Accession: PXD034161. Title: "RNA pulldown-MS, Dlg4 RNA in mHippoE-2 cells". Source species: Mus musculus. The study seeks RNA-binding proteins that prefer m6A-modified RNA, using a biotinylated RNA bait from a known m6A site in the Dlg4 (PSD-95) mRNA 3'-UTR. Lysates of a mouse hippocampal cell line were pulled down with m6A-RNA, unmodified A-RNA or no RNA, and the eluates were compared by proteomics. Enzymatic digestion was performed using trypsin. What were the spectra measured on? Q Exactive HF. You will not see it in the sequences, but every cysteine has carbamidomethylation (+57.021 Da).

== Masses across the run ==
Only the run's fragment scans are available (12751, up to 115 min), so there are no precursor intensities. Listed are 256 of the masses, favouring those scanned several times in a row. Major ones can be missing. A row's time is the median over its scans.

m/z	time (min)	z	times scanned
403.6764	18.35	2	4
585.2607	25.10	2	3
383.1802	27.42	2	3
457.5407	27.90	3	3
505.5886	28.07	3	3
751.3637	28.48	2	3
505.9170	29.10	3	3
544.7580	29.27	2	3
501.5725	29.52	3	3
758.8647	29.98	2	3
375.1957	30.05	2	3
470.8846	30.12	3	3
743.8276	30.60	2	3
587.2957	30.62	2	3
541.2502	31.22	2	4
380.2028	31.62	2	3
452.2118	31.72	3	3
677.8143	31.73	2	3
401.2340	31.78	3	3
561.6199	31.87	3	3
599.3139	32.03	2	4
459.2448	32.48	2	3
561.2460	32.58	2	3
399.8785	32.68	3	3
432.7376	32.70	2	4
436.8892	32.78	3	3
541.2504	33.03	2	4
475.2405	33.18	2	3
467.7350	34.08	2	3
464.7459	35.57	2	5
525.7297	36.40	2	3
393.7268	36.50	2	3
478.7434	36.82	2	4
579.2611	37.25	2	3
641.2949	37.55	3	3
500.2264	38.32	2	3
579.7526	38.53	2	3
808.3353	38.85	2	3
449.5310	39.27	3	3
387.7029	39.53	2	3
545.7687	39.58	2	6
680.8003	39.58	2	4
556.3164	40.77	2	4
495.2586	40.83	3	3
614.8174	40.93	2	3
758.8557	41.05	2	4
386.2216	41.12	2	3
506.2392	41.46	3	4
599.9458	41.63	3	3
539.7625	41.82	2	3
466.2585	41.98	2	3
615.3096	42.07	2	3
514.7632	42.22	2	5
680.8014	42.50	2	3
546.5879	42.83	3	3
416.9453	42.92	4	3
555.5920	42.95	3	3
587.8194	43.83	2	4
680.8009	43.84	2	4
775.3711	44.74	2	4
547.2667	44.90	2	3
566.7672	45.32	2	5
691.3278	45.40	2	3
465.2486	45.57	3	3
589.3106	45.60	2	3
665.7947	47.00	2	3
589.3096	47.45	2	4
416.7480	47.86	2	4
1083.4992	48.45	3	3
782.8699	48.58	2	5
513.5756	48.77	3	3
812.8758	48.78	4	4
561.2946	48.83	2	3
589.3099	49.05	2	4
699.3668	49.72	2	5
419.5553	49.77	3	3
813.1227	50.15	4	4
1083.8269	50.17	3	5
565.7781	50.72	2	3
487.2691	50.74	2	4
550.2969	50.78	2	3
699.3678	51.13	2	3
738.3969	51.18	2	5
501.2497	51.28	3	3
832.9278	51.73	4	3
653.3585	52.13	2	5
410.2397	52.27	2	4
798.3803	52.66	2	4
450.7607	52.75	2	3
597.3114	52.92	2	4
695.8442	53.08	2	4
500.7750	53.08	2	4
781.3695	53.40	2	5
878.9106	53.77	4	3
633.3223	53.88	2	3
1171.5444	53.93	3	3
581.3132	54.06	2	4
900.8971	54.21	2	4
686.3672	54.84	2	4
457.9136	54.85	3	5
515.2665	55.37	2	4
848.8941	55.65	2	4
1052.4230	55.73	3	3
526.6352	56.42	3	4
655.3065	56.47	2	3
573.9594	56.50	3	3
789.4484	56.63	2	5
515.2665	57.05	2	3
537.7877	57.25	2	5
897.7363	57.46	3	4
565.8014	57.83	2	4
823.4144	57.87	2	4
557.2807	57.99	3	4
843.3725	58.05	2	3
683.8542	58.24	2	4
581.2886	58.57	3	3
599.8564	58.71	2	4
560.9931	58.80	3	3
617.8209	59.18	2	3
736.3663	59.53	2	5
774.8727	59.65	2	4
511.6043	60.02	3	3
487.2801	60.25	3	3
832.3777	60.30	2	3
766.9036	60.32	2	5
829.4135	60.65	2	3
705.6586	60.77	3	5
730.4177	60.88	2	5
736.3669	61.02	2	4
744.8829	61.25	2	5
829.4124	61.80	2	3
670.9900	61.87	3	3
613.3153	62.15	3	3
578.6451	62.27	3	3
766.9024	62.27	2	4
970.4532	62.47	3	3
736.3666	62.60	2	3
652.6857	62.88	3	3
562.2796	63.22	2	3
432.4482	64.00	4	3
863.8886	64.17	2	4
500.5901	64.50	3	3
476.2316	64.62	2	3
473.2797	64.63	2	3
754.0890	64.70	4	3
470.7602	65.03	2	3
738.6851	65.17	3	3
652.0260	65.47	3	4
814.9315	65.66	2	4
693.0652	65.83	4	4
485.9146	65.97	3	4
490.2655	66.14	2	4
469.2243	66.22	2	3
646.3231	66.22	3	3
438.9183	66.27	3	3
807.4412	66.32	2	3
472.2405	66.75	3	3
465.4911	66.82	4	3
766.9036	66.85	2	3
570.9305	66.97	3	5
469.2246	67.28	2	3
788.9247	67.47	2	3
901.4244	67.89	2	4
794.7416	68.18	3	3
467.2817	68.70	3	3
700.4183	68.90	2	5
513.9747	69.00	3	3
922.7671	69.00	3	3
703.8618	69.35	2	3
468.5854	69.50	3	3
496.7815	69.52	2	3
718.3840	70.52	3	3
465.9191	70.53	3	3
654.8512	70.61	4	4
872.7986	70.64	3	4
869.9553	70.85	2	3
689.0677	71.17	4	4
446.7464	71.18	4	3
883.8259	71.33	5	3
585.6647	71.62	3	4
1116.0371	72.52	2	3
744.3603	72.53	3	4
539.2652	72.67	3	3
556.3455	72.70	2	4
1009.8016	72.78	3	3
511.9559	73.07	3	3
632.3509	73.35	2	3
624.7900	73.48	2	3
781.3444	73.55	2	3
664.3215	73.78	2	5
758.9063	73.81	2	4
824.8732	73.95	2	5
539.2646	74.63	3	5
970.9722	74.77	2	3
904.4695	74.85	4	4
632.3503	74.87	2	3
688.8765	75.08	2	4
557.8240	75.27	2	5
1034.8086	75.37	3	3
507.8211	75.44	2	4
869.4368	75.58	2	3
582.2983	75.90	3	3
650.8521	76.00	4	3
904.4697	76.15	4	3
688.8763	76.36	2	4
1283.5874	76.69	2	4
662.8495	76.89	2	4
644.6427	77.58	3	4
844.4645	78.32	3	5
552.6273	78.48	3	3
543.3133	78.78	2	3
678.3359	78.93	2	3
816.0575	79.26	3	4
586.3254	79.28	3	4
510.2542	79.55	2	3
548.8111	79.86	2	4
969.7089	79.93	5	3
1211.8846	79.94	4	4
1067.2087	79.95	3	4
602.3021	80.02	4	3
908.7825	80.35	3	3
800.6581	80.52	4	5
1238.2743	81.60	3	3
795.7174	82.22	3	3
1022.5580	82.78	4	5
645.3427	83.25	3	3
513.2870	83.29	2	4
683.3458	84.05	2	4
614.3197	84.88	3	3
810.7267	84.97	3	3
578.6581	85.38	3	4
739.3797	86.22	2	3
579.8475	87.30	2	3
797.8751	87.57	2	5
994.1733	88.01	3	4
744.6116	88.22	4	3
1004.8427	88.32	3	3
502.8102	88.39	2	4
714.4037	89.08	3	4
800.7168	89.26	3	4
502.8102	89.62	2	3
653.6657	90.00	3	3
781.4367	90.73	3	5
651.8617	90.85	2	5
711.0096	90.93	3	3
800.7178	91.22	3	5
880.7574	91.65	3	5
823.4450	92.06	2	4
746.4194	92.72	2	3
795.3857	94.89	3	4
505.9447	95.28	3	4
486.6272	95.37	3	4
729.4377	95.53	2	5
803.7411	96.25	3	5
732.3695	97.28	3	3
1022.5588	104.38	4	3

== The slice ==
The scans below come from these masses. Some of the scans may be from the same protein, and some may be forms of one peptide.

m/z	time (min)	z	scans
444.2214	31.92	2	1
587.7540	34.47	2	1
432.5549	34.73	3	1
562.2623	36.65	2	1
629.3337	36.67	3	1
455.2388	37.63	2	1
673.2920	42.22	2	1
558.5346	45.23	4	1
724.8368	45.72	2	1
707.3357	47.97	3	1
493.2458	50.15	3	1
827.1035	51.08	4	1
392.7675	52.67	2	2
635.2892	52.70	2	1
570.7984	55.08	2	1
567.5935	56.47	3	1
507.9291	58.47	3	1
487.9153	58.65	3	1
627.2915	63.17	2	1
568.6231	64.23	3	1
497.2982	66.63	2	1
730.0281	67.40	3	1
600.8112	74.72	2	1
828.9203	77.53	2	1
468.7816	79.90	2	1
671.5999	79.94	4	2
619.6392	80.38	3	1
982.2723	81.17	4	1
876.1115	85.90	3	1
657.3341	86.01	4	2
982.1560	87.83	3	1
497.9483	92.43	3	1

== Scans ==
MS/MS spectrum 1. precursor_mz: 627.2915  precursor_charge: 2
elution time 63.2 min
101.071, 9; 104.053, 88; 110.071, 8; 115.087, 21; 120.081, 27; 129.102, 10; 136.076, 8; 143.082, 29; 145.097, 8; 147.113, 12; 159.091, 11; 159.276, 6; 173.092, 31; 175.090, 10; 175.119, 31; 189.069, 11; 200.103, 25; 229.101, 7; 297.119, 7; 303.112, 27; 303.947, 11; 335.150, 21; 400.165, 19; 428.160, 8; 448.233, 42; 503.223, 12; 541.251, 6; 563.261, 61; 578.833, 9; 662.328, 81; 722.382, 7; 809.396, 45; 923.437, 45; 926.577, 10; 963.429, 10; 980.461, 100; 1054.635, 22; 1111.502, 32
What each peak is: 175.12: y1, 335.15: y2, 448.23: y3, 563.26: y4, 662.33: y5, 809.40: y6, 923.44: y7, 980.46: y8, 1111.50: y9, 143.08: b2, 963.43: y8-NH3, 428.16: b5-NH3, 115.09: a2, 189.07: MG internal, 303.11: MGN internal, 104.05: immonium M, 120.08: immonium F
Top candidate: AAMGNFVDLCR
Assignment confidence: very strong
Source protein: tRNA (uracil-5-)-methyltransferase homolog A (Trmt2a, Q8BNV1)

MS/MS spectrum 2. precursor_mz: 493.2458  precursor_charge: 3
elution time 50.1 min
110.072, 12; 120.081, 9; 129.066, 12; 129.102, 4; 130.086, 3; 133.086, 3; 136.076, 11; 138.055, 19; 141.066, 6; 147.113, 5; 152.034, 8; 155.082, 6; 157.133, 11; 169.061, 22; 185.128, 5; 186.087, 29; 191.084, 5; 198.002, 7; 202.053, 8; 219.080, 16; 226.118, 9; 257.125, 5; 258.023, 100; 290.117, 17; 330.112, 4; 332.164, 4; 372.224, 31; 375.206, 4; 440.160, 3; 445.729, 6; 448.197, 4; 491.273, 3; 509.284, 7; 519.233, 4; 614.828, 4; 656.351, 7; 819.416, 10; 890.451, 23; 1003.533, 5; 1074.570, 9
What each peak is: 147.11: y1, 372.22: y3, 509.28: y4, 656.35: y5, 819.42: y6, 890.45: y7, 445.73: y7^2+, 1003.53: y8, 1074.57: y9, 186.09: b2, 257.13: b3, 129.10: y1-H2O, 130.09: y1-NH3, 491.27: y4-H2O, 169.06: b2-NH3, 157.13: AI-CO internal, 185.13: AI internal, 191.08: AM[Oxidation]-CO internal, 219.08: AM[Oxidation] internal, 226.12: PQ internal, 290.12: AM[Oxidation]A internal, 332.16: M[Oxidation]AI internal, 448.20: YFH internal, 519.23: AYFH internal, 110.07: immonium H, 120.08: immonium F, 136.08: immonium Y
Top candidate: GQAM[Oxidation]AIAYFHPQK
Assignment confidence: very strong
Source protein: tRNA (uracil-5-)-methyltransferase homolog A (Trmt2a, Q8BNV1)

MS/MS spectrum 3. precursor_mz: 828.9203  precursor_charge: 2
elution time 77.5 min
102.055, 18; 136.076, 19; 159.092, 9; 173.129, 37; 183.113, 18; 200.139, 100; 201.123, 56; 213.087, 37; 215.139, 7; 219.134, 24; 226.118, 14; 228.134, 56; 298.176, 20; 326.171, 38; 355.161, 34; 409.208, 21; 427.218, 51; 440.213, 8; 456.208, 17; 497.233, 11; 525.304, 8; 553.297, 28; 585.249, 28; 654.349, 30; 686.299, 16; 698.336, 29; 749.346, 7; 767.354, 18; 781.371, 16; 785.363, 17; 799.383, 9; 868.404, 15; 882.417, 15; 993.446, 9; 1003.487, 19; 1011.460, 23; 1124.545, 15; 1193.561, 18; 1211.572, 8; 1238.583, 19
What each peak is: 219.13: y2, 1003.49: y9, 228.13: b2, 440.21: b4, 553.30: b5, 654.35: b6, 1238.58: b11, 201.12: y2-H2O, 200.14: a2, 525.30: a5, 326.17: LPD internal, 355.16: PQE internal, 427.22: PDIT internal, 456.21: TPQE internal, 585.25: PQETE internal, 698.34: PQETEI internal, 102.06: immonium E
Top candidate: NLPDITPQETEISLS
Assignment confidence: strong
Source protein: tRNA (uracil-5-)-methyltransferase homolog A (Trmt2a, Q8BNV1)

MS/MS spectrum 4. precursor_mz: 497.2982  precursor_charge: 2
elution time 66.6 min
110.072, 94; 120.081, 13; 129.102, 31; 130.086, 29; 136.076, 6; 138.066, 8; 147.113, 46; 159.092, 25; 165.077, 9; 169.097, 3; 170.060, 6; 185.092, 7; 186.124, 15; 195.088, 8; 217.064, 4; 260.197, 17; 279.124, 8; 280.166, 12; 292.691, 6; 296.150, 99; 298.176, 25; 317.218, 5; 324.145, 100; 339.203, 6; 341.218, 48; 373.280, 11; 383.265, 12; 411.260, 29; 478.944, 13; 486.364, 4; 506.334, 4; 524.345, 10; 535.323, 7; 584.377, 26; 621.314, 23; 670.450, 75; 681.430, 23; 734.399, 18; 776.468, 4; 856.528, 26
What each peak is: 147.11: y1, 260.20: y2, 373.28: y3, 486.36: y4, 670.45: y6, 856.53: y7, 324.15: b2, 621.31: b5, 734.40: b6, 129.10: y1-H2O, 130.09: y1-NH3, 296.15: a2, 185.09: PS internal, 280.17: PSI-H2O internal, 298.18: PSI internal, 411.26: PSIL internal, 524.35: PSILL internal, 110.07: immonium H, 159.09: immonium W
Top candidate: HWPSILLK
Assignment confidence: very strong
Source protein: tRNA 2'-phosphotransferase 1 (Trpt1, Q8K3A2)

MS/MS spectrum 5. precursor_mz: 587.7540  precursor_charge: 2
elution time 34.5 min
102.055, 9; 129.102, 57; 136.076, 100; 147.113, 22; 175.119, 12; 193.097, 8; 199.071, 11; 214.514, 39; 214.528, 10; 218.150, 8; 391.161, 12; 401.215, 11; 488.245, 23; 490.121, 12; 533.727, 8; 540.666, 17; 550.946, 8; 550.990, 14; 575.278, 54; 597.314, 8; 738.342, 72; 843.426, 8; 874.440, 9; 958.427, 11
What each peak is: 175.12: y1, 401.22: y3, 488.25: y4, 575.28: y5, 738.34: y6, 958.43: y8, 199.07: b2-H2O, 102.06: a1, 136.08: immonium Y
Top candidate: ESGYYSSPER
Assignment confidence: very strong
Source protein: NUAK family SNF1-like kinase 1 (Nuak1, Q641K5)

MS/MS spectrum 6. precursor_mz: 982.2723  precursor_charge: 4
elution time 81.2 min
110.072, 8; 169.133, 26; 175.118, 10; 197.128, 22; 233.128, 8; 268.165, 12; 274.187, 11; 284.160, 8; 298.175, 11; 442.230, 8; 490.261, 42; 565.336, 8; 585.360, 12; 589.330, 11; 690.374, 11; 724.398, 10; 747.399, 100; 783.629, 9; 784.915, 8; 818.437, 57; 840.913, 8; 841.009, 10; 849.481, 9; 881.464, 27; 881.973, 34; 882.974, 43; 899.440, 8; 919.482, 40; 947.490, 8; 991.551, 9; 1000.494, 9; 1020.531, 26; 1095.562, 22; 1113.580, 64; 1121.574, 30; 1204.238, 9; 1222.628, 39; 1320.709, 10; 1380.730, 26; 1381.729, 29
What each peak is: 175.12: y1, 274.19: y2, 490.26: y4, 589.33: y5, 690.37: y6, 747.40: y7, 818.44: y8, 919.48: y9, 1020.53: y10, 1121.57: y11, 1222.63: y12, 947.49: y19^2+, 899.44: b9, 1000.49: b10, 1113.58: b11, 1380.73: b14, 1095.56: b11-H2O, 169.13: PV-CO internal, 197.13: PV internal, 268.17: PVA internal, 298.18: PTV internal, 565.34: PVAPTV internal, 1381.73: b14 isotope
Top candidate: EKDSAPTAVTIPVAPTVVNAAAPSTTTLTTTTAGTVSEVR
Assignment confidence: strong
Source protein: Protein phosphatase 1 regulatory subunit 12A (Ppp1r12a, Q9DBR7)

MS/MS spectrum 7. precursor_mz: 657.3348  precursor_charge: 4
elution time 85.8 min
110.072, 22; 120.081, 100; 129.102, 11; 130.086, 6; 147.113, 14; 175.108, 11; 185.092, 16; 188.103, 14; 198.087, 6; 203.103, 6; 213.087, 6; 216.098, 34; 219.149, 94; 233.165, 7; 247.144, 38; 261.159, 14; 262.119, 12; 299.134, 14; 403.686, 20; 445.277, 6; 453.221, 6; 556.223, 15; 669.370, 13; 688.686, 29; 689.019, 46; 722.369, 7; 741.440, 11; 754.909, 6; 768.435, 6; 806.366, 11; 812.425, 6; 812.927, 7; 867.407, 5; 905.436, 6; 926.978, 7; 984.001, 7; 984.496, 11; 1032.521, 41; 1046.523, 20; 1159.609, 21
What each peak is: 147.11: y1, 445.28: y4, 669.37: y6, 768.44: y7, 1046.52: y9, 1159.61: y10, 754.91: y13^2+, 812.43: y14^2+, 984.00: y17^2+, 1032.52: y18^2+, 688.69: y18^3+, 722.37: y19^3+, 247.14: b2, 129.10: y1-H2O, 130.09: y1-NH3, 219.15: a2, 175.11: TT-CO internal, 185.09: PD-CO internal, 188.10: NT-CO internal, 198.09: NT-H2O internal, 203.10: TT internal, 213.09: PD internal, 216.10: NT internal, 262.12: FN internal, 556.22: PDDLD internal, 110.07: immonium H, 120.08: immonium F, 689.02: y18^3+ isotope, 812.93: y14^2+ isotope, 984.50: y17^2+ isotope
Top candidate: VFNTTPDDLDLHVIYDVSHNIAK
Assignment confidence: very strong
Source protein: RNA-splicing ligase RtcB homolog (Rtcb, Q99LF4)

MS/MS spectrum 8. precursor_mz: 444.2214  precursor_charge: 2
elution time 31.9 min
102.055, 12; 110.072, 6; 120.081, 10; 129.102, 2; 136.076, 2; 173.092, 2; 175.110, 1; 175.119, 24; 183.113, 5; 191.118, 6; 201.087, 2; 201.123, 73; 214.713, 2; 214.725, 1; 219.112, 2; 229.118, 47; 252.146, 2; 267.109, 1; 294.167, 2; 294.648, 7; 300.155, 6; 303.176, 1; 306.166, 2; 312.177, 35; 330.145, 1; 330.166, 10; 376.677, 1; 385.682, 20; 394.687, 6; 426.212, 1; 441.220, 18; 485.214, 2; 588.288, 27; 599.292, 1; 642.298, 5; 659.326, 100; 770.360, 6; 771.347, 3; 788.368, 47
What each peak is: 175.12: y1, 312.18: y2, 441.22: y3, 588.29: y4, 294.65: y4^2+, 659.33: y5, 330.17: y5^2+, 788.37: y6, 394.69: y6^2+, 229.12: b2, 300.16: b3, 294.17: y2-H2O, 642.30: y5-NH3, 770.36: y6-H2O, 771.35: y6-NH3, 385.68: y6-H2O^2+, 201.12: a2, 173.09: EA-CO internal, 191.12: AF-CO internal, 201.09: EA internal, 219.11: AF internal, 267.11: EH internal, 485.21: AFEH internal, 102.06: immonium E, 110.07: immonium H, 120.08: immonium F
Top candidate: VEAFEHR
Assignment confidence: very strong
Source protein: Exosome RNA helicase MTR4 (Mtrex, Q9CZU3)

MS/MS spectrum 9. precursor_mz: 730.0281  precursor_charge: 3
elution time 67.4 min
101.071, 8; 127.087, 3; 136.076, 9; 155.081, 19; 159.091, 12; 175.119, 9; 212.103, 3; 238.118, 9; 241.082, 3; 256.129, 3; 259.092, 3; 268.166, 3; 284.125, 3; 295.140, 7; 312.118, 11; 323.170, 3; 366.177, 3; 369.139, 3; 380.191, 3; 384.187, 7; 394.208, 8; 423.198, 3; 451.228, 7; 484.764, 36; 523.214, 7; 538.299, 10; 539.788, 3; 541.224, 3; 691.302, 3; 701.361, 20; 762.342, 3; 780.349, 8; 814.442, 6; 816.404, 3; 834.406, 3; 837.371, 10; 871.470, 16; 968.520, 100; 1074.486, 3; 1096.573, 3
What each peak is: 175.12: y1, 538.30: y4, 701.36: y5, 814.44: y6, 871.47: y7, 968.52: y8, 484.76: y8^2+, 1096.57: y9, 259.09: b2, 541.22: b6, 780.35: b9, 837.37: b10, 539.79: y9-H2O^2+, 241.08: b2-H2O, 312.12: b3-H2O, 369.14: b4-H2O, 523.21: b6-H2O, 691.30: b8-H2O, 762.34: b9-H2O, 1074.49: b13-H2O, 127.09: GP-CO internal, 155.08: GP internal, 212.10: GPG internal, 238.12: PGT-H2O internal, 256.13: PGT internal, 268.17: PGL internal, 323.17: PGPA internal, 384.19: PGTQ internal, 394.21: PGPAA internal, 451.23: PGPAAG internal, 101.07: immonium Q, 136.08: immonium Y
Top candidate: EEAGPGPAAGPGTQPGLYSYIR
Assignment confidence: very strong
Source protein: tRNA (uracil-5-)-methyltransferase homolog A (Trmt2a, Q8BNV1)

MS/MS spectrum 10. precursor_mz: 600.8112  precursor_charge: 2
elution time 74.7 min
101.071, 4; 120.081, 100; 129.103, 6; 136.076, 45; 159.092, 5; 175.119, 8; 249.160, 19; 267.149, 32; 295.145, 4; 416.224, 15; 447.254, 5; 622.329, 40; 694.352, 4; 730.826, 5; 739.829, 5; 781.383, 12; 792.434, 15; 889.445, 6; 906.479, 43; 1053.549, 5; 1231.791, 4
What each peak is: 175.12: y1, 622.33: y5, 792.43: y7, 906.48: y8, 1053.55: y9, 295.15: b2, 889.45: y8-NH3, 267.15: a2, 120.08: immonium F, 136.08: immonium Y
Top candidate: FFNGIGNYLR
Assignment confidence: very strong
Source protein: Endonuclease 8-like 1 (Neil1, Q8K4Q6)

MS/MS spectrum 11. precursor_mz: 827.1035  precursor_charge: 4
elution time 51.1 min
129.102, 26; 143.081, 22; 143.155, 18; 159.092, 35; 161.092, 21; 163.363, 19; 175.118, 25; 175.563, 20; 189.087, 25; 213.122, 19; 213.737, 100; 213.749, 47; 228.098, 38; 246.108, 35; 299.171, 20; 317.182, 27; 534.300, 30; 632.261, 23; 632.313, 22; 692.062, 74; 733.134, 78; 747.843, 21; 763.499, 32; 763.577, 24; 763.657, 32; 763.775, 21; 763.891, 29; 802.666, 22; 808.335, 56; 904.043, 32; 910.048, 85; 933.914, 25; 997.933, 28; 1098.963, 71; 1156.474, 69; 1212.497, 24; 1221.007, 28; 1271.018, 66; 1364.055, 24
What each peak is: 175.12: y1, 534.30: y5, 747.84: y13^2+, 997.93: y17^2+, 1098.96: y19^2+, 1271.02: y22^2+, 1364.06: y23^2+, 189.09: b2, 246.11: b3, 1156.47: b20^2+, 228.10: b3-H2O, 161.09: a2, 159.09: immonium W
Top candidate: STGVSFWTQDSDENEQERQSDTEDGSSKR
Assignment confidence: strong
Source protein: Protein phosphatase 1 regulatory subunit 12A (Ppp1r12a, Q9DBR7)

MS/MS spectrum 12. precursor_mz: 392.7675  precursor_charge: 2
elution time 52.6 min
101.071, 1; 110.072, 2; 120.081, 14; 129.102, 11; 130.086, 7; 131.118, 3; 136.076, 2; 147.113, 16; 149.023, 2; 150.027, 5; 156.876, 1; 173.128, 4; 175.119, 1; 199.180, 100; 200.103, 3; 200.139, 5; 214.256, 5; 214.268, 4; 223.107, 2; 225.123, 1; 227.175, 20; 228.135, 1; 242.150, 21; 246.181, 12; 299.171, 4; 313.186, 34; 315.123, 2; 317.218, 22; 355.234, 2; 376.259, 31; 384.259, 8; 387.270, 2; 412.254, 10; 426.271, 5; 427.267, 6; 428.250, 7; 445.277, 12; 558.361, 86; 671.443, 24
What each peak is: 147.11: y1, 246.18: y2, 317.22: y3, 445.28: y4, 558.36: y5, 671.44: y6, 227.18: b2, 129.10: y1-H2O, 130.09: y1-NH3, 427.27: y4-H2O, 428.25: y4-NH3, 199.18: a2, 384.26: p-NH3^2+, 200.10: QA internal, 242.15: LQ internal, 299.17: QAV internal, 313.19: LQA internal, 355.23: ILQ internal, 412.25: LQAV internal, 426.27: ILQA internal, 101.07: immonium Q
Top candidate: LILQAVK
Assignment confidence: moderate
Other possibilities: IILQAVK [very weak]
Source protein: Obscurin-like protein 1 (Obsl1, D3YYU8) (or a close relative)

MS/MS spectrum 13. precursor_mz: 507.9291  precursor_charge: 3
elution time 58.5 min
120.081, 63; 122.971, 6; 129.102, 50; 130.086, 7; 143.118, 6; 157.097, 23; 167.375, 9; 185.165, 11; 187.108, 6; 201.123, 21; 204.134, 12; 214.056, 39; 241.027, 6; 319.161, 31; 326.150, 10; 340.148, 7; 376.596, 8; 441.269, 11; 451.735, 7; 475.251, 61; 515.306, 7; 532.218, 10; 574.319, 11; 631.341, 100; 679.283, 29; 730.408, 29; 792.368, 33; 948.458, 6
What each peak is: 204.13: y2, 319.16: y3, 475.25: y5, 574.32: y6, 631.34: y7, 730.41: y8, 532.22: b4, 679.28: b5, 340.15: b5^2+, 792.37: b6, 948.46: b8, 129.10: y1-H2O, 130.09: y1-NH3, 187.11: y2-NH3, 157.10: VG internal, 120.08: immonium F
Top candidate: NKCEFLVGVGVDGK
Assignment confidence: very strong
Source protein: tRNA (uracil-5-)-methyltransferase homolog A (Trmt2a, Q8BNV1)

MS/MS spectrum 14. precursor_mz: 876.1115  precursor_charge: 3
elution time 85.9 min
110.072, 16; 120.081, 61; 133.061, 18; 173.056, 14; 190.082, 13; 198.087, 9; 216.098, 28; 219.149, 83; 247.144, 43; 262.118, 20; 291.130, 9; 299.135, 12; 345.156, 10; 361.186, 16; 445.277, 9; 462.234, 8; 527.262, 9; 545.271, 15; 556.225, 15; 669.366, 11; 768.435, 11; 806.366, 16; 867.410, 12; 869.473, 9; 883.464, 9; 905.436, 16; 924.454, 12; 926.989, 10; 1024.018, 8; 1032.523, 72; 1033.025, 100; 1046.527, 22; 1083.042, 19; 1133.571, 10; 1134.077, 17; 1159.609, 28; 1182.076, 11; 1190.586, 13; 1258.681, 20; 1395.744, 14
The same neutral mass as scan 7, in a different charge state and at about the same time. The peaks in common include that scan's b2, y4, y6, y7, y9, y10 and y18^2+.
What each peak is: 445.28: y4, 669.37: y6, 768.44: y7, 883.46: y8, 1046.53: y9, 1159.61: y10, 1258.68: y11, 1395.74: y12, 1032.52: y18^2+, 1083.04: y19^2+, 1133.57: y20^2+, 1190.59: y21^2+, 247.14: b2, 361.19: b3, 462.23: b4, 1024.02: y18-NH3^2+, 1182.08: y21-NH3^2+, 545.27: b5-H2O, 219.15: a2, 198.09: NT-H2O internal, 216.10: NT internal, 262.12: FN internal, 556.23: PDDLD internal, 110.07: immonium H, 120.08: immonium F, 1033.03: y18^2+ isotope, 1134.08: y20^2+ isotope
Top candidate: VFNTTPDDLDLHVIYDVSHNIAK
Assignment confidence: very strong
Source protein: RNA-splicing ligase RtcB homolog (Rtcb, Q99LF4)

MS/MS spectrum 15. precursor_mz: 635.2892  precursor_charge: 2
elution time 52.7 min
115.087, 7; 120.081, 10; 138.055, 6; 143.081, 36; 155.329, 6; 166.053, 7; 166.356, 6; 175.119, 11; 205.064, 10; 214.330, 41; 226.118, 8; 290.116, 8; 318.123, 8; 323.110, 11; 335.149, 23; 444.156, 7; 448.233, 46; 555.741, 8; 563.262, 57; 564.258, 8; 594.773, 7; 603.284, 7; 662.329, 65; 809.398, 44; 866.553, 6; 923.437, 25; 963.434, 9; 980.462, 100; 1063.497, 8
Relative to scan 1, this peptide measures about 16.00 Da heavier. The peaks in common include that scan's y1, y2, y3, y4, y5, y6, y7 and y8.
What each peak is: 175.12: y1, 335.15: y2, 448.23: y3, 563.26: y4, 662.33: y5, 809.40: y6, 923.44: y7, 980.46: y8, 564.26: y9^2+, 143.08: b2, 290.12: b3, 318.12: y2-NH3, 963.43: y8-NH3, 1063.50: y9-CH4SO, 555.74: y9-NH3^2+, 226.12: b3-CH4SO, 444.16: b5-NH3, 115.09: a2, 205.06: M[Oxidation]G internal, 120.08: immonium F
Top candidate: AAM[Oxidation]GNFVDLCR
Assignment confidence: very strong
Source protein: tRNA (uracil-5-)-methyltransferase homolog A (Trmt2a, Q8BNV1)

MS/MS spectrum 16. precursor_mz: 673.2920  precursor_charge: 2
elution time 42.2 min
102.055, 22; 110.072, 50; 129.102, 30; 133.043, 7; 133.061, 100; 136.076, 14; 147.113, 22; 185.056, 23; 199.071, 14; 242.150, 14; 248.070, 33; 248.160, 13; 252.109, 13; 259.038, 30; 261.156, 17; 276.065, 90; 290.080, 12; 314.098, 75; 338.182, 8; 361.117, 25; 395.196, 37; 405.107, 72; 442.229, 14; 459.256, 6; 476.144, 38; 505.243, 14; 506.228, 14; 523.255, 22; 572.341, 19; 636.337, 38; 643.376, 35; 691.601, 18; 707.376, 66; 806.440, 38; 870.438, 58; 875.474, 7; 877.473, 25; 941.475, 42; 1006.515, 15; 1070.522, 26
What each peak is: 147.11: y1, 248.16: y2, 395.20: y3, 523.26: y4, 636.34: y5, 707.38: y6, 870.44: y7, 941.48: y8, 1070.52: y9, 276.07: b2, 405.11: b3, 476.14: b4, 129.10: y1-H2O, 459.26: y4-CH4SO, 505.24: y4-H2O, 506.23: y4-NH3, 572.34: y5-CH4SO, 643.38: y6-CH4SO, 806.44: y7-CH4SO, 877.47: y8-CH4SO, 1006.52: y9-CH4SO, 248.07: a2, 242.15: LQ internal, 290.08: CE internal, 361.12: CEA internal, 102.06: immonium E, 133.04: immonium C(cam), 136.08: immonium Y
Top candidate: DCEAYALQM[Oxidation]TK
Assignment confidence: very strong
Source protein: Exosome RNA helicase MTR4 (Mtrex, Q9CZU3)

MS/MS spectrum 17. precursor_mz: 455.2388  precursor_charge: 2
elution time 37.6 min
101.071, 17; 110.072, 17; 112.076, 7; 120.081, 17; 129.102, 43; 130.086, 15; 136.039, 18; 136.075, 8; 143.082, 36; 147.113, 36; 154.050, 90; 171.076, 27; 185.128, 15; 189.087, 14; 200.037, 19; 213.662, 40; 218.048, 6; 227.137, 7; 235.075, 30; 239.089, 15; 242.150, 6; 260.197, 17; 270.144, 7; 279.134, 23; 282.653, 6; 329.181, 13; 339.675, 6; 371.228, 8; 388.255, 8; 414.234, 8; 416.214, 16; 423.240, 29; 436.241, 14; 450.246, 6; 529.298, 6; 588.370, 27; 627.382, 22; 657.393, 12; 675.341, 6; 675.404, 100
What each peak is: 147.11: y1, 260.20: y2, 388.26: y3, 588.37: y5, 675.40: y6, 235.08: b2, 129.10: y1-H2O, 130.09: y1-NH3, 371.23: y3-NH3, 657.39: y6-H2O, 171.08: b2-CH4SO, 423.24: p-CH4SO^2+, 329.18: SLQ internal, 416.21: SSLQ internal, 101.07: immonium Q
Top candidate: SM[Oxidation]SSLQIK
Assignment confidence: very strong
Source protein: ATP-dependent RNA helicase DDX19A (Ddx19a, Q61655)

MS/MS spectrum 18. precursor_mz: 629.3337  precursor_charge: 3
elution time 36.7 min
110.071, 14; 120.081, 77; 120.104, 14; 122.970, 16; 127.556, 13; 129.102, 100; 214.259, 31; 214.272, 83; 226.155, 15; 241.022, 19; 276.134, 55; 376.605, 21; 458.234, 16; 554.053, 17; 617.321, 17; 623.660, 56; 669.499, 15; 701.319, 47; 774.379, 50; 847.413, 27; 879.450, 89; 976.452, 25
What each peak is: 617.32: y6, 847.41: y8, 976.45: y9, 774.38: y15^2+, 879.45: y17^2+, 226.16: b2, 129.10: y1-H2O, 623.66: p-NH3^3+
Top candidate: KPLSLAGDKETETQSGPK
Assignment confidence: strong
Source protein: tRNA 2'-phosphotransferase 1 (Trpt1, Q8K3A2)

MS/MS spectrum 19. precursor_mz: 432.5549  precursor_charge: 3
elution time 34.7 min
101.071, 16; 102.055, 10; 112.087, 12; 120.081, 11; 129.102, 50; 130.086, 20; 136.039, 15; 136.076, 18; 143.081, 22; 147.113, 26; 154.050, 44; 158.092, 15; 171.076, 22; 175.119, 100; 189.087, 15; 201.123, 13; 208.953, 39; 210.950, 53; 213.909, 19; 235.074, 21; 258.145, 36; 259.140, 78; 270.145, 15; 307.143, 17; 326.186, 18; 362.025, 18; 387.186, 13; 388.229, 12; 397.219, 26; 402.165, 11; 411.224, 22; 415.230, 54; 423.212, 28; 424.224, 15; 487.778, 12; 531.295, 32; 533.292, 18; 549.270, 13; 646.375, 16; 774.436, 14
Against scan 17, this peptide measures about 386.18 Da heavier. The peaks in common include that scan's b2 and y1. Moved by the same mass: that scan's y2 to 646.38 (y5 here), y3 to 774.44 (y6 here).
What each peak is: 147.11: y1, 533.29: y4, 646.38: y5, 774.44: y6, 487.78: y8^2+, 531.30: y9^2+, 235.07: b2, 129.10: y1-H2O, 130.09: y1-NH3, 258.15: y2-H2O, 387.19: y3-H2O, 171.08: b2-CH4SO, 411.22: p-CH4SO^3+, 101.07: immonium Q, 102.06: immonium E
Top candidate: SM[Oxidation]SSLQIKEEK
Assignment confidence: very strong
Source protein: ATP-dependent RNA helicase DDX19A (Ddx19a, Q61655)

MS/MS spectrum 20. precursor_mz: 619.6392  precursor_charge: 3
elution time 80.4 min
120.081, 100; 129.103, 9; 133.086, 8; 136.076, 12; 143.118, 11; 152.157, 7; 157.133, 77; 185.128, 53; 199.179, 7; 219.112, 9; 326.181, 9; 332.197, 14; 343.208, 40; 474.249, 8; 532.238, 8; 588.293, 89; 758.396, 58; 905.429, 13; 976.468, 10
What each peak is: 343.21: y3, 474.25: y4, 588.29: y5, 758.40: y7, 905.43: y8, 976.47: y9, 185.13: b2, 332.20: b3, 326.18: y3-NH3, 157.13: a2, 219.11: FA internal, 120.08: immonium F
Top candidate: ALFATETFAM[Oxidation]GINMPAR
Assignment confidence: very strong
Source protein: Exosome RNA helicase MTR4 (Mtrex, Q9CZU3)

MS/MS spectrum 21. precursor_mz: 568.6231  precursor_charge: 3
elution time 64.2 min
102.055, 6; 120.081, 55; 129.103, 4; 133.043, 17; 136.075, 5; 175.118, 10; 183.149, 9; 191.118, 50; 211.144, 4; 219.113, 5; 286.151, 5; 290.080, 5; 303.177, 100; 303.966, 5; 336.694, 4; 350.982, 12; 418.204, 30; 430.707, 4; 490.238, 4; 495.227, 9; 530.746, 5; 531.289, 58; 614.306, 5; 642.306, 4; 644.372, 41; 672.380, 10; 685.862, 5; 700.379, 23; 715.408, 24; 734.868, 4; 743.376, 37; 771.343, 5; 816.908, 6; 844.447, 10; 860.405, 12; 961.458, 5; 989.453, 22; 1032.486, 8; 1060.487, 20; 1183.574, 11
What each peak is: 175.12: y1, 303.18: y2, 418.20: y3, 531.29: y4, 644.37: y5, 715.41: y6, 844.45: y7, 685.86: y11^2+, 743.38: y12^2+, 816.91: y13^2+, 219.11: b2, 490.24: b4, 700.38: b6, 860.41: b7, 430.71: b7^2+, 989.45: b8, 495.23: b8^2+, 1060.49: b9, 530.75: b9^2+, 286.15: y2-NH3, 734.87: y12-NH3^2+, 191.12: a2, 672.38: a6, 961.46: a8, 1032.49: a9, 183.15: PI-CO internal, 211.14: PI internal, 290.08: CE internal, 102.06: immonium E, 120.08: immonium F, 133.04: immonium C(cam)
Top candidate: AFDRPICEALLDQR
Assignment confidence: very strong
Source protein: Endonuclease 8-like 1 (Neil1, Q8K4Q6)

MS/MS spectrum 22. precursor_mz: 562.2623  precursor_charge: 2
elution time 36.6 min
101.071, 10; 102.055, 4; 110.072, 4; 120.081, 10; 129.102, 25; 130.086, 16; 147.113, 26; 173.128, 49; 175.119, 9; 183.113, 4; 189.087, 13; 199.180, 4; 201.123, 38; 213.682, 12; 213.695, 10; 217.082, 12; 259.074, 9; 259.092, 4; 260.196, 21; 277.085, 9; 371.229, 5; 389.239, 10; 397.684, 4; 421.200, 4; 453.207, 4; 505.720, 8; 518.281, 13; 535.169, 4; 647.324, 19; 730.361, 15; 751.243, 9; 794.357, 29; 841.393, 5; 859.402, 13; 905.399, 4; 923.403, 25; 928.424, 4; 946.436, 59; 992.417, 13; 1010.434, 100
What each peak is: 147.11: y1, 260.20: y2, 389.24: y3, 518.28: y4, 647.32: y5, 794.36: y6, 397.68: y6^2+, 923.40: y7, 1010.43: y8, 505.72: y8^2+, 201.12: b2, 129.10: y1-H2O, 130.09: y1-NH3, 371.23: y3-H2O, 730.36: y6-CH4SO, 859.40: y7-CH4SO, 905.40: y7-H2O, 946.44: y8-CH4SO, 992.42: y8-H2O, 183.11: b2-H2O, 173.13: a2, 189.09: SE-CO internal, 217.08: SE internal, 259.07: EM[Oxidation]-H2O internal, 259.09: EE internal, 277.09: EM[Oxidation] internal, 535.17: EM[Oxidation]EE internal, 102.06: immonium E
Top candidate: ISEM[Oxidation]EEELK
Assignment confidence: very strong
Source protein: Protein phosphatase 1 regulatory subunit 12A (Ppp1r12a, Q9DBR7)

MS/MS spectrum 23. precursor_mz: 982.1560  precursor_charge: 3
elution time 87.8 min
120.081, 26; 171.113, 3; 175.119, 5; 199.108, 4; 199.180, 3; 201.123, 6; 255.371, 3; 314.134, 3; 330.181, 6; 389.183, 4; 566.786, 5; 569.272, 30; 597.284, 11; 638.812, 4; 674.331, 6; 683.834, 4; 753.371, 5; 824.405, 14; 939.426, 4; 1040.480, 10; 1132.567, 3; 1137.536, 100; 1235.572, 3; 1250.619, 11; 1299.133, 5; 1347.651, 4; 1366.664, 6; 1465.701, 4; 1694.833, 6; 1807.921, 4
What each peak is: 175.12: y1, 597.28: y4, 753.37: y6, 824.41: y7, 939.43: y8, 1040.48: y9, 1137.54: y10, 569.27: y10^2+, 1250.62: y11, 1465.70: y14, 1299.13: y25^2+, 201.12: b2, 1366.66: b13, 683.83: b13^2+, 1694.83: b17, 1807.92: b18, 330.18: b3-H2O, 1235.57: b12-H2O, 171.11: GL internal, 199.11: PT internal, 314.13: PTD internal, 120.08: immonium F
Top candidate: LSFPEDGAEHGLLLSGALPTDAGVYVCR
Assignment confidence: strong
Source protein: Obscurin-like protein 1 (Obsl1, D3YYU8)

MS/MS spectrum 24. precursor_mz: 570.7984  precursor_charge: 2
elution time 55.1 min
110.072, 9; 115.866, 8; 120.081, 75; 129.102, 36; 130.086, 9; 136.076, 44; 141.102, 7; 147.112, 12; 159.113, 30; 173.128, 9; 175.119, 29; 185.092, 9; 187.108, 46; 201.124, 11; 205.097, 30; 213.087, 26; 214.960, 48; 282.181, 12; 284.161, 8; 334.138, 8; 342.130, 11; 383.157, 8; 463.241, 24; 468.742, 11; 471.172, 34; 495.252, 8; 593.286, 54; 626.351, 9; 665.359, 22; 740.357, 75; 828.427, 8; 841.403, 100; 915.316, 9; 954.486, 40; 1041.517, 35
What each peak is: 175.12: y1, 593.29: y5, 740.36: y6, 841.40: y7, 954.49: y8, 1041.52: y9, 187.11: b2, 468.74: y8-H2O^2+, 282.18: b3-H2O, 159.11: a2, 173.13: SL-CO internal, 201.12: SL internal, 120.08: immonium F
Top candidate: VSLTFTTSER
Assignment confidence: very strong
Source protein: Obscurin-like protein 1 (Obsl1, D3YYU8)

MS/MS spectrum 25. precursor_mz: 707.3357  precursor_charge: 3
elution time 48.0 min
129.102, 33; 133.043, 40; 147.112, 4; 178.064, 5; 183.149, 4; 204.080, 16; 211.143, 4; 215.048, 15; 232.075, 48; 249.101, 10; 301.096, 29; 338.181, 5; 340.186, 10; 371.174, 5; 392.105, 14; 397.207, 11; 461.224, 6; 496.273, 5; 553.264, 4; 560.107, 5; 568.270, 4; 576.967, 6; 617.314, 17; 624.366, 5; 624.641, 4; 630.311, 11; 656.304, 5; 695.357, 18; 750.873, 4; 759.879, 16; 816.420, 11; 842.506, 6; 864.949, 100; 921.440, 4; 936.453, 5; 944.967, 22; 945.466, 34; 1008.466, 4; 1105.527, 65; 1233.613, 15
What each peak is: 338.18: y2, 568.27: y4, 921.44: y7, 461.22: y7^2+, 1008.47: y8, 1105.53: y9, 553.26: y9^2+, 1233.61: y10, 617.31: y10^2+, 695.36: y12^2+, 759.88: y13^2+, 816.42: y14^2+, 864.95: y15^2+, 576.97: y15^3+, 944.97: y16^2+, 630.31: y16^3+, 232.08: b2, 392.11: b3, 750.87: y13-H2O^2+, 936.45: y16-NH3^2+, 204.08: a2, 183.15: PL-CO internal, 211.14: PL internal, 340.19: PLE internal, 371.17: CPL internal, 397.21: PLEG internal, 496.27: PLEGV internal, 624.37: PLEGVK internal, 133.04: immonium C(cam), 945.47: y16^2+ isotope
Top candidate: ACCPLEGVKPSPQQTEYR
Assignment confidence: very strong
Source protein: tRNA (uracil-5-)-methyltransferase homolog A (Trmt2a, Q8BNV1)

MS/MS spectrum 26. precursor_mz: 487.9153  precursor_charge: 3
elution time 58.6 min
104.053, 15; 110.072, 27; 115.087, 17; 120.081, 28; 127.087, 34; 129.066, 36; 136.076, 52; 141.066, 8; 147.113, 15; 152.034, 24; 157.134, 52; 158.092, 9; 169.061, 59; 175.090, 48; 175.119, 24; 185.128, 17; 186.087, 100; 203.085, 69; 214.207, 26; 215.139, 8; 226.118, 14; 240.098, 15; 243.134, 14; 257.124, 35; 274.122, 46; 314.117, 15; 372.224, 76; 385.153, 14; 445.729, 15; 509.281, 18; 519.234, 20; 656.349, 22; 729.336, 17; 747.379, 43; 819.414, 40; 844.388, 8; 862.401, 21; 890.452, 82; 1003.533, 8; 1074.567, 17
Relative to scan 2, this peptide measures about 15.99 Da lighter. Shared peaks include scan 2's y3, y4, y5, y6, y7, y7^2+, y8 and y9.
What each peak is: 147.11: y1, 372.22: y3, 509.28: y4, 656.35: y5, 819.41: y6, 890.45: y7, 445.73: y7^2+, 1003.53: y8, 1074.57: y9, 186.09: b2, 257.12: b3, 169.06: b2-NH3, 240.10: b3-NH3, 158.09: a2, 157.13: AI-CO internal, 175.09: AM-CO internal, 185.13: AI internal, 203.09: AM internal, 226.12: PQ internal, 274.12: AMA internal, 519.23: AYFH internal, 104.05: immonium M, 110.07: immonium H, 120.08: immonium F, 136.08: immonium Y
Top candidate: GQAMAIAYFHPQK
Assignment confidence: very strong
Source protein: tRNA (uracil-5-)-methyltransferase homolog A (Trmt2a, Q8BNV1)

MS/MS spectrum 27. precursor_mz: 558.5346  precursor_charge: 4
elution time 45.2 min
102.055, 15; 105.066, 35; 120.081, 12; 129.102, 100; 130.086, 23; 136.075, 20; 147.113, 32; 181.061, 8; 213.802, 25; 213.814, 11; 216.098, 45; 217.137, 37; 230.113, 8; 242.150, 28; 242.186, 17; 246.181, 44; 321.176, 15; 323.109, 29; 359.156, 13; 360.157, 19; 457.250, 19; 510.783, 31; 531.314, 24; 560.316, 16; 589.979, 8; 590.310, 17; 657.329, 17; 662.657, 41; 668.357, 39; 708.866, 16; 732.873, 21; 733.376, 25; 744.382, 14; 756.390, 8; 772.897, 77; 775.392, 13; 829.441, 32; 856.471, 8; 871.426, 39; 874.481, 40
What each peak is: 147.11: y1, 321.18: y3, 531.31: y5, 708.87: y12^2+, 744.38: y13^2+, 772.90: y14^2+, 829.44: y15^2+, 216.10: b2, 129.10: y1-H2O, 130.09: y1-NH3, 242.15: LGA internal, 359.16: QET internal, 102.06: immonium E
Top candidate: SQETQLGAEDRKEDLPLSSK
Assignment confidence: strong
Source protein: Endonuclease 8-like 1 (Neil1, Q8K4Q6)

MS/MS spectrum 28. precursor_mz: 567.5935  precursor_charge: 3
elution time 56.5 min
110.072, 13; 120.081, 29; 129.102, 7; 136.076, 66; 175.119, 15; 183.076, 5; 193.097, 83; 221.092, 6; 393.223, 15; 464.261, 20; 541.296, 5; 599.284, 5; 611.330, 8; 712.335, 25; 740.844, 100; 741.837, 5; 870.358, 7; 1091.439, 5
What each peak is: 175.12: y1, 393.22: y3, 464.26: y4, 611.33: y5, 599.28: y10^2+, 712.34: y12^2+, 740.84: y13^2+, 221.09: b2, 193.10: a2, 120.08: immonium F, 136.08: immonium Y
Top candidate: GYGPERGEEDFAAFR
Assignment confidence: very strong
Source protein: Endonuclease 8-like 1 (Neil1, Q8K4Q6)

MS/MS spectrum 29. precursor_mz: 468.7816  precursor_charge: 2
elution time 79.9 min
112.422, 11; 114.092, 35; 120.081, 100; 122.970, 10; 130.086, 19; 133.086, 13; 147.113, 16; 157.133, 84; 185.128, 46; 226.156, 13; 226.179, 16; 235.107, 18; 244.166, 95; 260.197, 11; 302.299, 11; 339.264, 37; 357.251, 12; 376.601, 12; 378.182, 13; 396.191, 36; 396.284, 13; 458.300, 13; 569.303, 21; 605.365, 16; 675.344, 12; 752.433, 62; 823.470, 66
What each peak is: 147.11: y1, 244.17: y2, 357.25: y3, 458.30: y4, 605.37: y5, 752.43: y6, 823.47: y7, 185.13: b2, 130.09: y1-NH3, 226.16: y2-H2O, 157.13: a2, 378.18: FFT-H2O internal, 396.19: FFT internal, 120.08: immonium F
Top candidate: IAFFTLPK
Assignment confidence: very strong
Source protein: Regulator of nonsense transcripts 1 (Upf1, Q9EPU0)

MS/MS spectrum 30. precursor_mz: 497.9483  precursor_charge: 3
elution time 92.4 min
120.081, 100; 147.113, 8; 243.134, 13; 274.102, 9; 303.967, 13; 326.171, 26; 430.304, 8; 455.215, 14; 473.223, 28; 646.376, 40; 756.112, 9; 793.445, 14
What each peak is: 147.11: y1, 430.30: y4, 646.38: y6, 793.45: y7, 473.22: b4, 326.17: b3-H2O, 455.22: b4-H2O, 243.13: IE internal, 274.10: SEG internal, 120.08: immonium F
Top candidate: ETIEILFSEGLIK
Assignment confidence: strong
Source protein: Exosome RNA helicase MTR4 (Mtrex, Q9CZU3)

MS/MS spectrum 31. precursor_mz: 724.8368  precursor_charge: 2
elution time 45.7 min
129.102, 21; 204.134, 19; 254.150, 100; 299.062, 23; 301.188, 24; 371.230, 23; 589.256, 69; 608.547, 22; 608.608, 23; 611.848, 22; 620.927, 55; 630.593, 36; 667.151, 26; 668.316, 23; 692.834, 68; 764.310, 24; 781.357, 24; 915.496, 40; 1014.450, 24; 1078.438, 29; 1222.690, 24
What each peak is: 204.13: y2, 301.19: y3, 781.36: y7, 1078.44: y9, 589.26: y10^2+, 371.23: b4, 668.32: b6, 129.10: y1-H2O, 1014.45: y9-CH4SO, 254.15: b3-H2O, 692.83: p-CH4SO^2+
Top candidate: ASLVCHFM[Oxidation]EGPGK
Assignment confidence: strong
Source protein: tRNA (uracil-5-)-methyltransferase homolog A (Trmt2a, Q8BNV1)

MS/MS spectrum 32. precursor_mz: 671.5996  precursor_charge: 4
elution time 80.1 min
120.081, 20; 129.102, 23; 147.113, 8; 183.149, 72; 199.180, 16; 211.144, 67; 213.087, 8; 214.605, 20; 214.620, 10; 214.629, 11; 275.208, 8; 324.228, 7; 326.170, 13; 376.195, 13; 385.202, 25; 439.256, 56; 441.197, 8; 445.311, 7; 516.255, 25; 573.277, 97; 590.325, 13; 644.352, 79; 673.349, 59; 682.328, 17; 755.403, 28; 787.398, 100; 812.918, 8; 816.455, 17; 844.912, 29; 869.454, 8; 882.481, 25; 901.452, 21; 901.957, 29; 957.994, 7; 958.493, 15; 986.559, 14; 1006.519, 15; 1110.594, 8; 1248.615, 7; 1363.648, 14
What each peak is: 147.11: y1, 275.21: y2, 445.31: y4, 816.46: y7, 986.56: y9, 1248.62: y11, 1363.65: y12, 682.33: y12^2+, 787.40: y14^2+, 844.91: y15^2+, 901.45: y16^2+, 957.99: y17^2+, 1006.52: y18^2+, 516.26: b4, 573.28: b5, 385.20: b7^2+, 882.48: b8, 1110.59: b10, 129.10: y1-H2O, 869.45: y16-CH4SO^2+, 376.20: b7-H2O^2+, 183.15: PL-CO internal, 211.14: PL internal, 213.09: PD internal, 324.23: PLL internal, 326.17: LDP internal, 439.26: PLLD internal, 441.20: DPID internal, 120.08: immonium F, 901.96: y16^2+ isotope, 958.49: y17^2+ isotope
Top candidate: RFPDGVPLLDPIDDM[Oxidation]GIQDQGLKK
Assignment confidence: very strong
Source protein: Exosome RNA helicase MTR4 (Mtrex, Q9CZU3)

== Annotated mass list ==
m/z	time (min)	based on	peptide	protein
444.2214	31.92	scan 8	VEAFEHR	Mtrex
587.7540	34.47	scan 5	ESGYYSSPER	Nuak1
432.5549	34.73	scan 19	SM[Oxidation]SSLQIKEEK	Ddx19a
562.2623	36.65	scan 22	ISEM[Oxidation]EEELK	Ppp1r12a
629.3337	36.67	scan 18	KPLSLAGDKETETQSGPK	Trpt1
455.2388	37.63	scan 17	SM[Oxidation]SSLQIK	Ddx19a
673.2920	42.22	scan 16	DCEAYALQM[Oxidation]TK	Mtrex
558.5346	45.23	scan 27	SQETQLGAEDRKEDLPLSSK	Neil1
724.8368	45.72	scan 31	ASLVCHFM[Oxidation]EGPGK	Trmt2a
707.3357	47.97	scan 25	ACCPLEGVKPSPQQTEYR	Trmt2a
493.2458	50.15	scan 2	GQAM[Oxidation]AIAYFHPQK	Trmt2a
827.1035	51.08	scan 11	STGVSFWTQDSDENEQERQSDTEDGSSKR	Ppp1r12a
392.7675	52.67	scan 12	LILQAVK (I or L uncertain)	Obsl1 (or a close relative)
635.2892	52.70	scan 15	AAM[Oxidation]GNFVDLCR	Trmt2a
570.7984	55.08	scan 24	VSLTFTTSER	Obsl1
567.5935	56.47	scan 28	GYGPERGEEDFAAFR	Neil1
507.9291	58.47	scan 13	NKCEFLVGVGVDGK	Trmt2a
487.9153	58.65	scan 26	GQAMAIAYFHPQK	Trmt2a
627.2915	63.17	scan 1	AAMGNFVDLCR	Trmt2a
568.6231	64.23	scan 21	AFDRPICEALLDQR	Neil1
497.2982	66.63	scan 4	HWPSILLK	Trpt1
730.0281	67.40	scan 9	EEAGPGPAAGPGTQPGLYSYIR	Trmt2a
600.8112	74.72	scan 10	FFNGIGNYLR	Neil1
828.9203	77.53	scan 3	NLPDITPQETEISLS	Trmt2a
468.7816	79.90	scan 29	IAFFTLPK	Upf1
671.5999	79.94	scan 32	RFPDGVPLLDPIDDM[Oxidation]GIQDQGLKK	Mtrex
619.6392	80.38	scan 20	ALFATETFAM[Oxidation]GINMPAR	Mtrex
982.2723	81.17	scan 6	EKDSAPTAVTIPVAPTVVNAAAPSTTTLTTTTAGTVSEVR	Ppp1r12a
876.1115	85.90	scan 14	VFNTTPDDLDLHVIYDVSHNIAK	Rtcb
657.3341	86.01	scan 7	VFNTTPDDLDLHVIYDVSHNIAK	Rtcb
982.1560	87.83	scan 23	LSFPEDGAEHGLLLSGALPTDAGVYVCR	Obsl1
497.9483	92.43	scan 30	ETIEILFSEGLIK	Mtrex

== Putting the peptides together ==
- Scans 1, 2, 3, 9, 13, 15, 25, 26 and 31: 7 peptides of tRNA (uracil-5-)-methyltransferase homolog A (Trmt2a, Q8BNV1). These scans cover residues 33-54, 213-244, 314-326, 337-349, 532-542 and 599-613 of its 613 residues.
- Scans 4 and 18: 2 peptides of tRNA 2'-phosphotransferase 1 (Trpt1, Q8K3A2). These scans cover residues 131-138 and 220-237 of its 249 residues.
- Scans 6, 11 and 22: 3 peptides of Protein phosphatase 1 regulatory subunit 12A (Ppp1r12a, Q9DBR7). These scans cover residues 622-661, 851-879 and 993-1001 of its 1029 residues.
- Scans 8, 16, 20, 30 and 32: 5 peptides of Exosome RNA helicase MTR4 (Mtrex, Q9CZU3). These scans cover residues 396-406, 463-492, 767-790 and 795-801 of its 1040 residues.
- Scans 10, 21, 27 and 28: 4 peptides of Endonuclease 8-like 1 (Neil1, Q8K4Q6). These scans cover residues 156-179, 243-257 and 300-319 of its 389 residues.
- Scans 12, 23 and 24: 3 peptides of Obscurin-like protein 1 (Obsl1, D3YYU8). These scans cover residues 58-85, 681-687 and 724-733 of its 1804 residues. 1 of the peptides could also come from a close relative.
- Scans 17 and 19: 2 peptides of ATP-dependent RNA helicase DDX19A (Ddx19a, Q61655). These scans cover residues 19-29 of its 478 residues.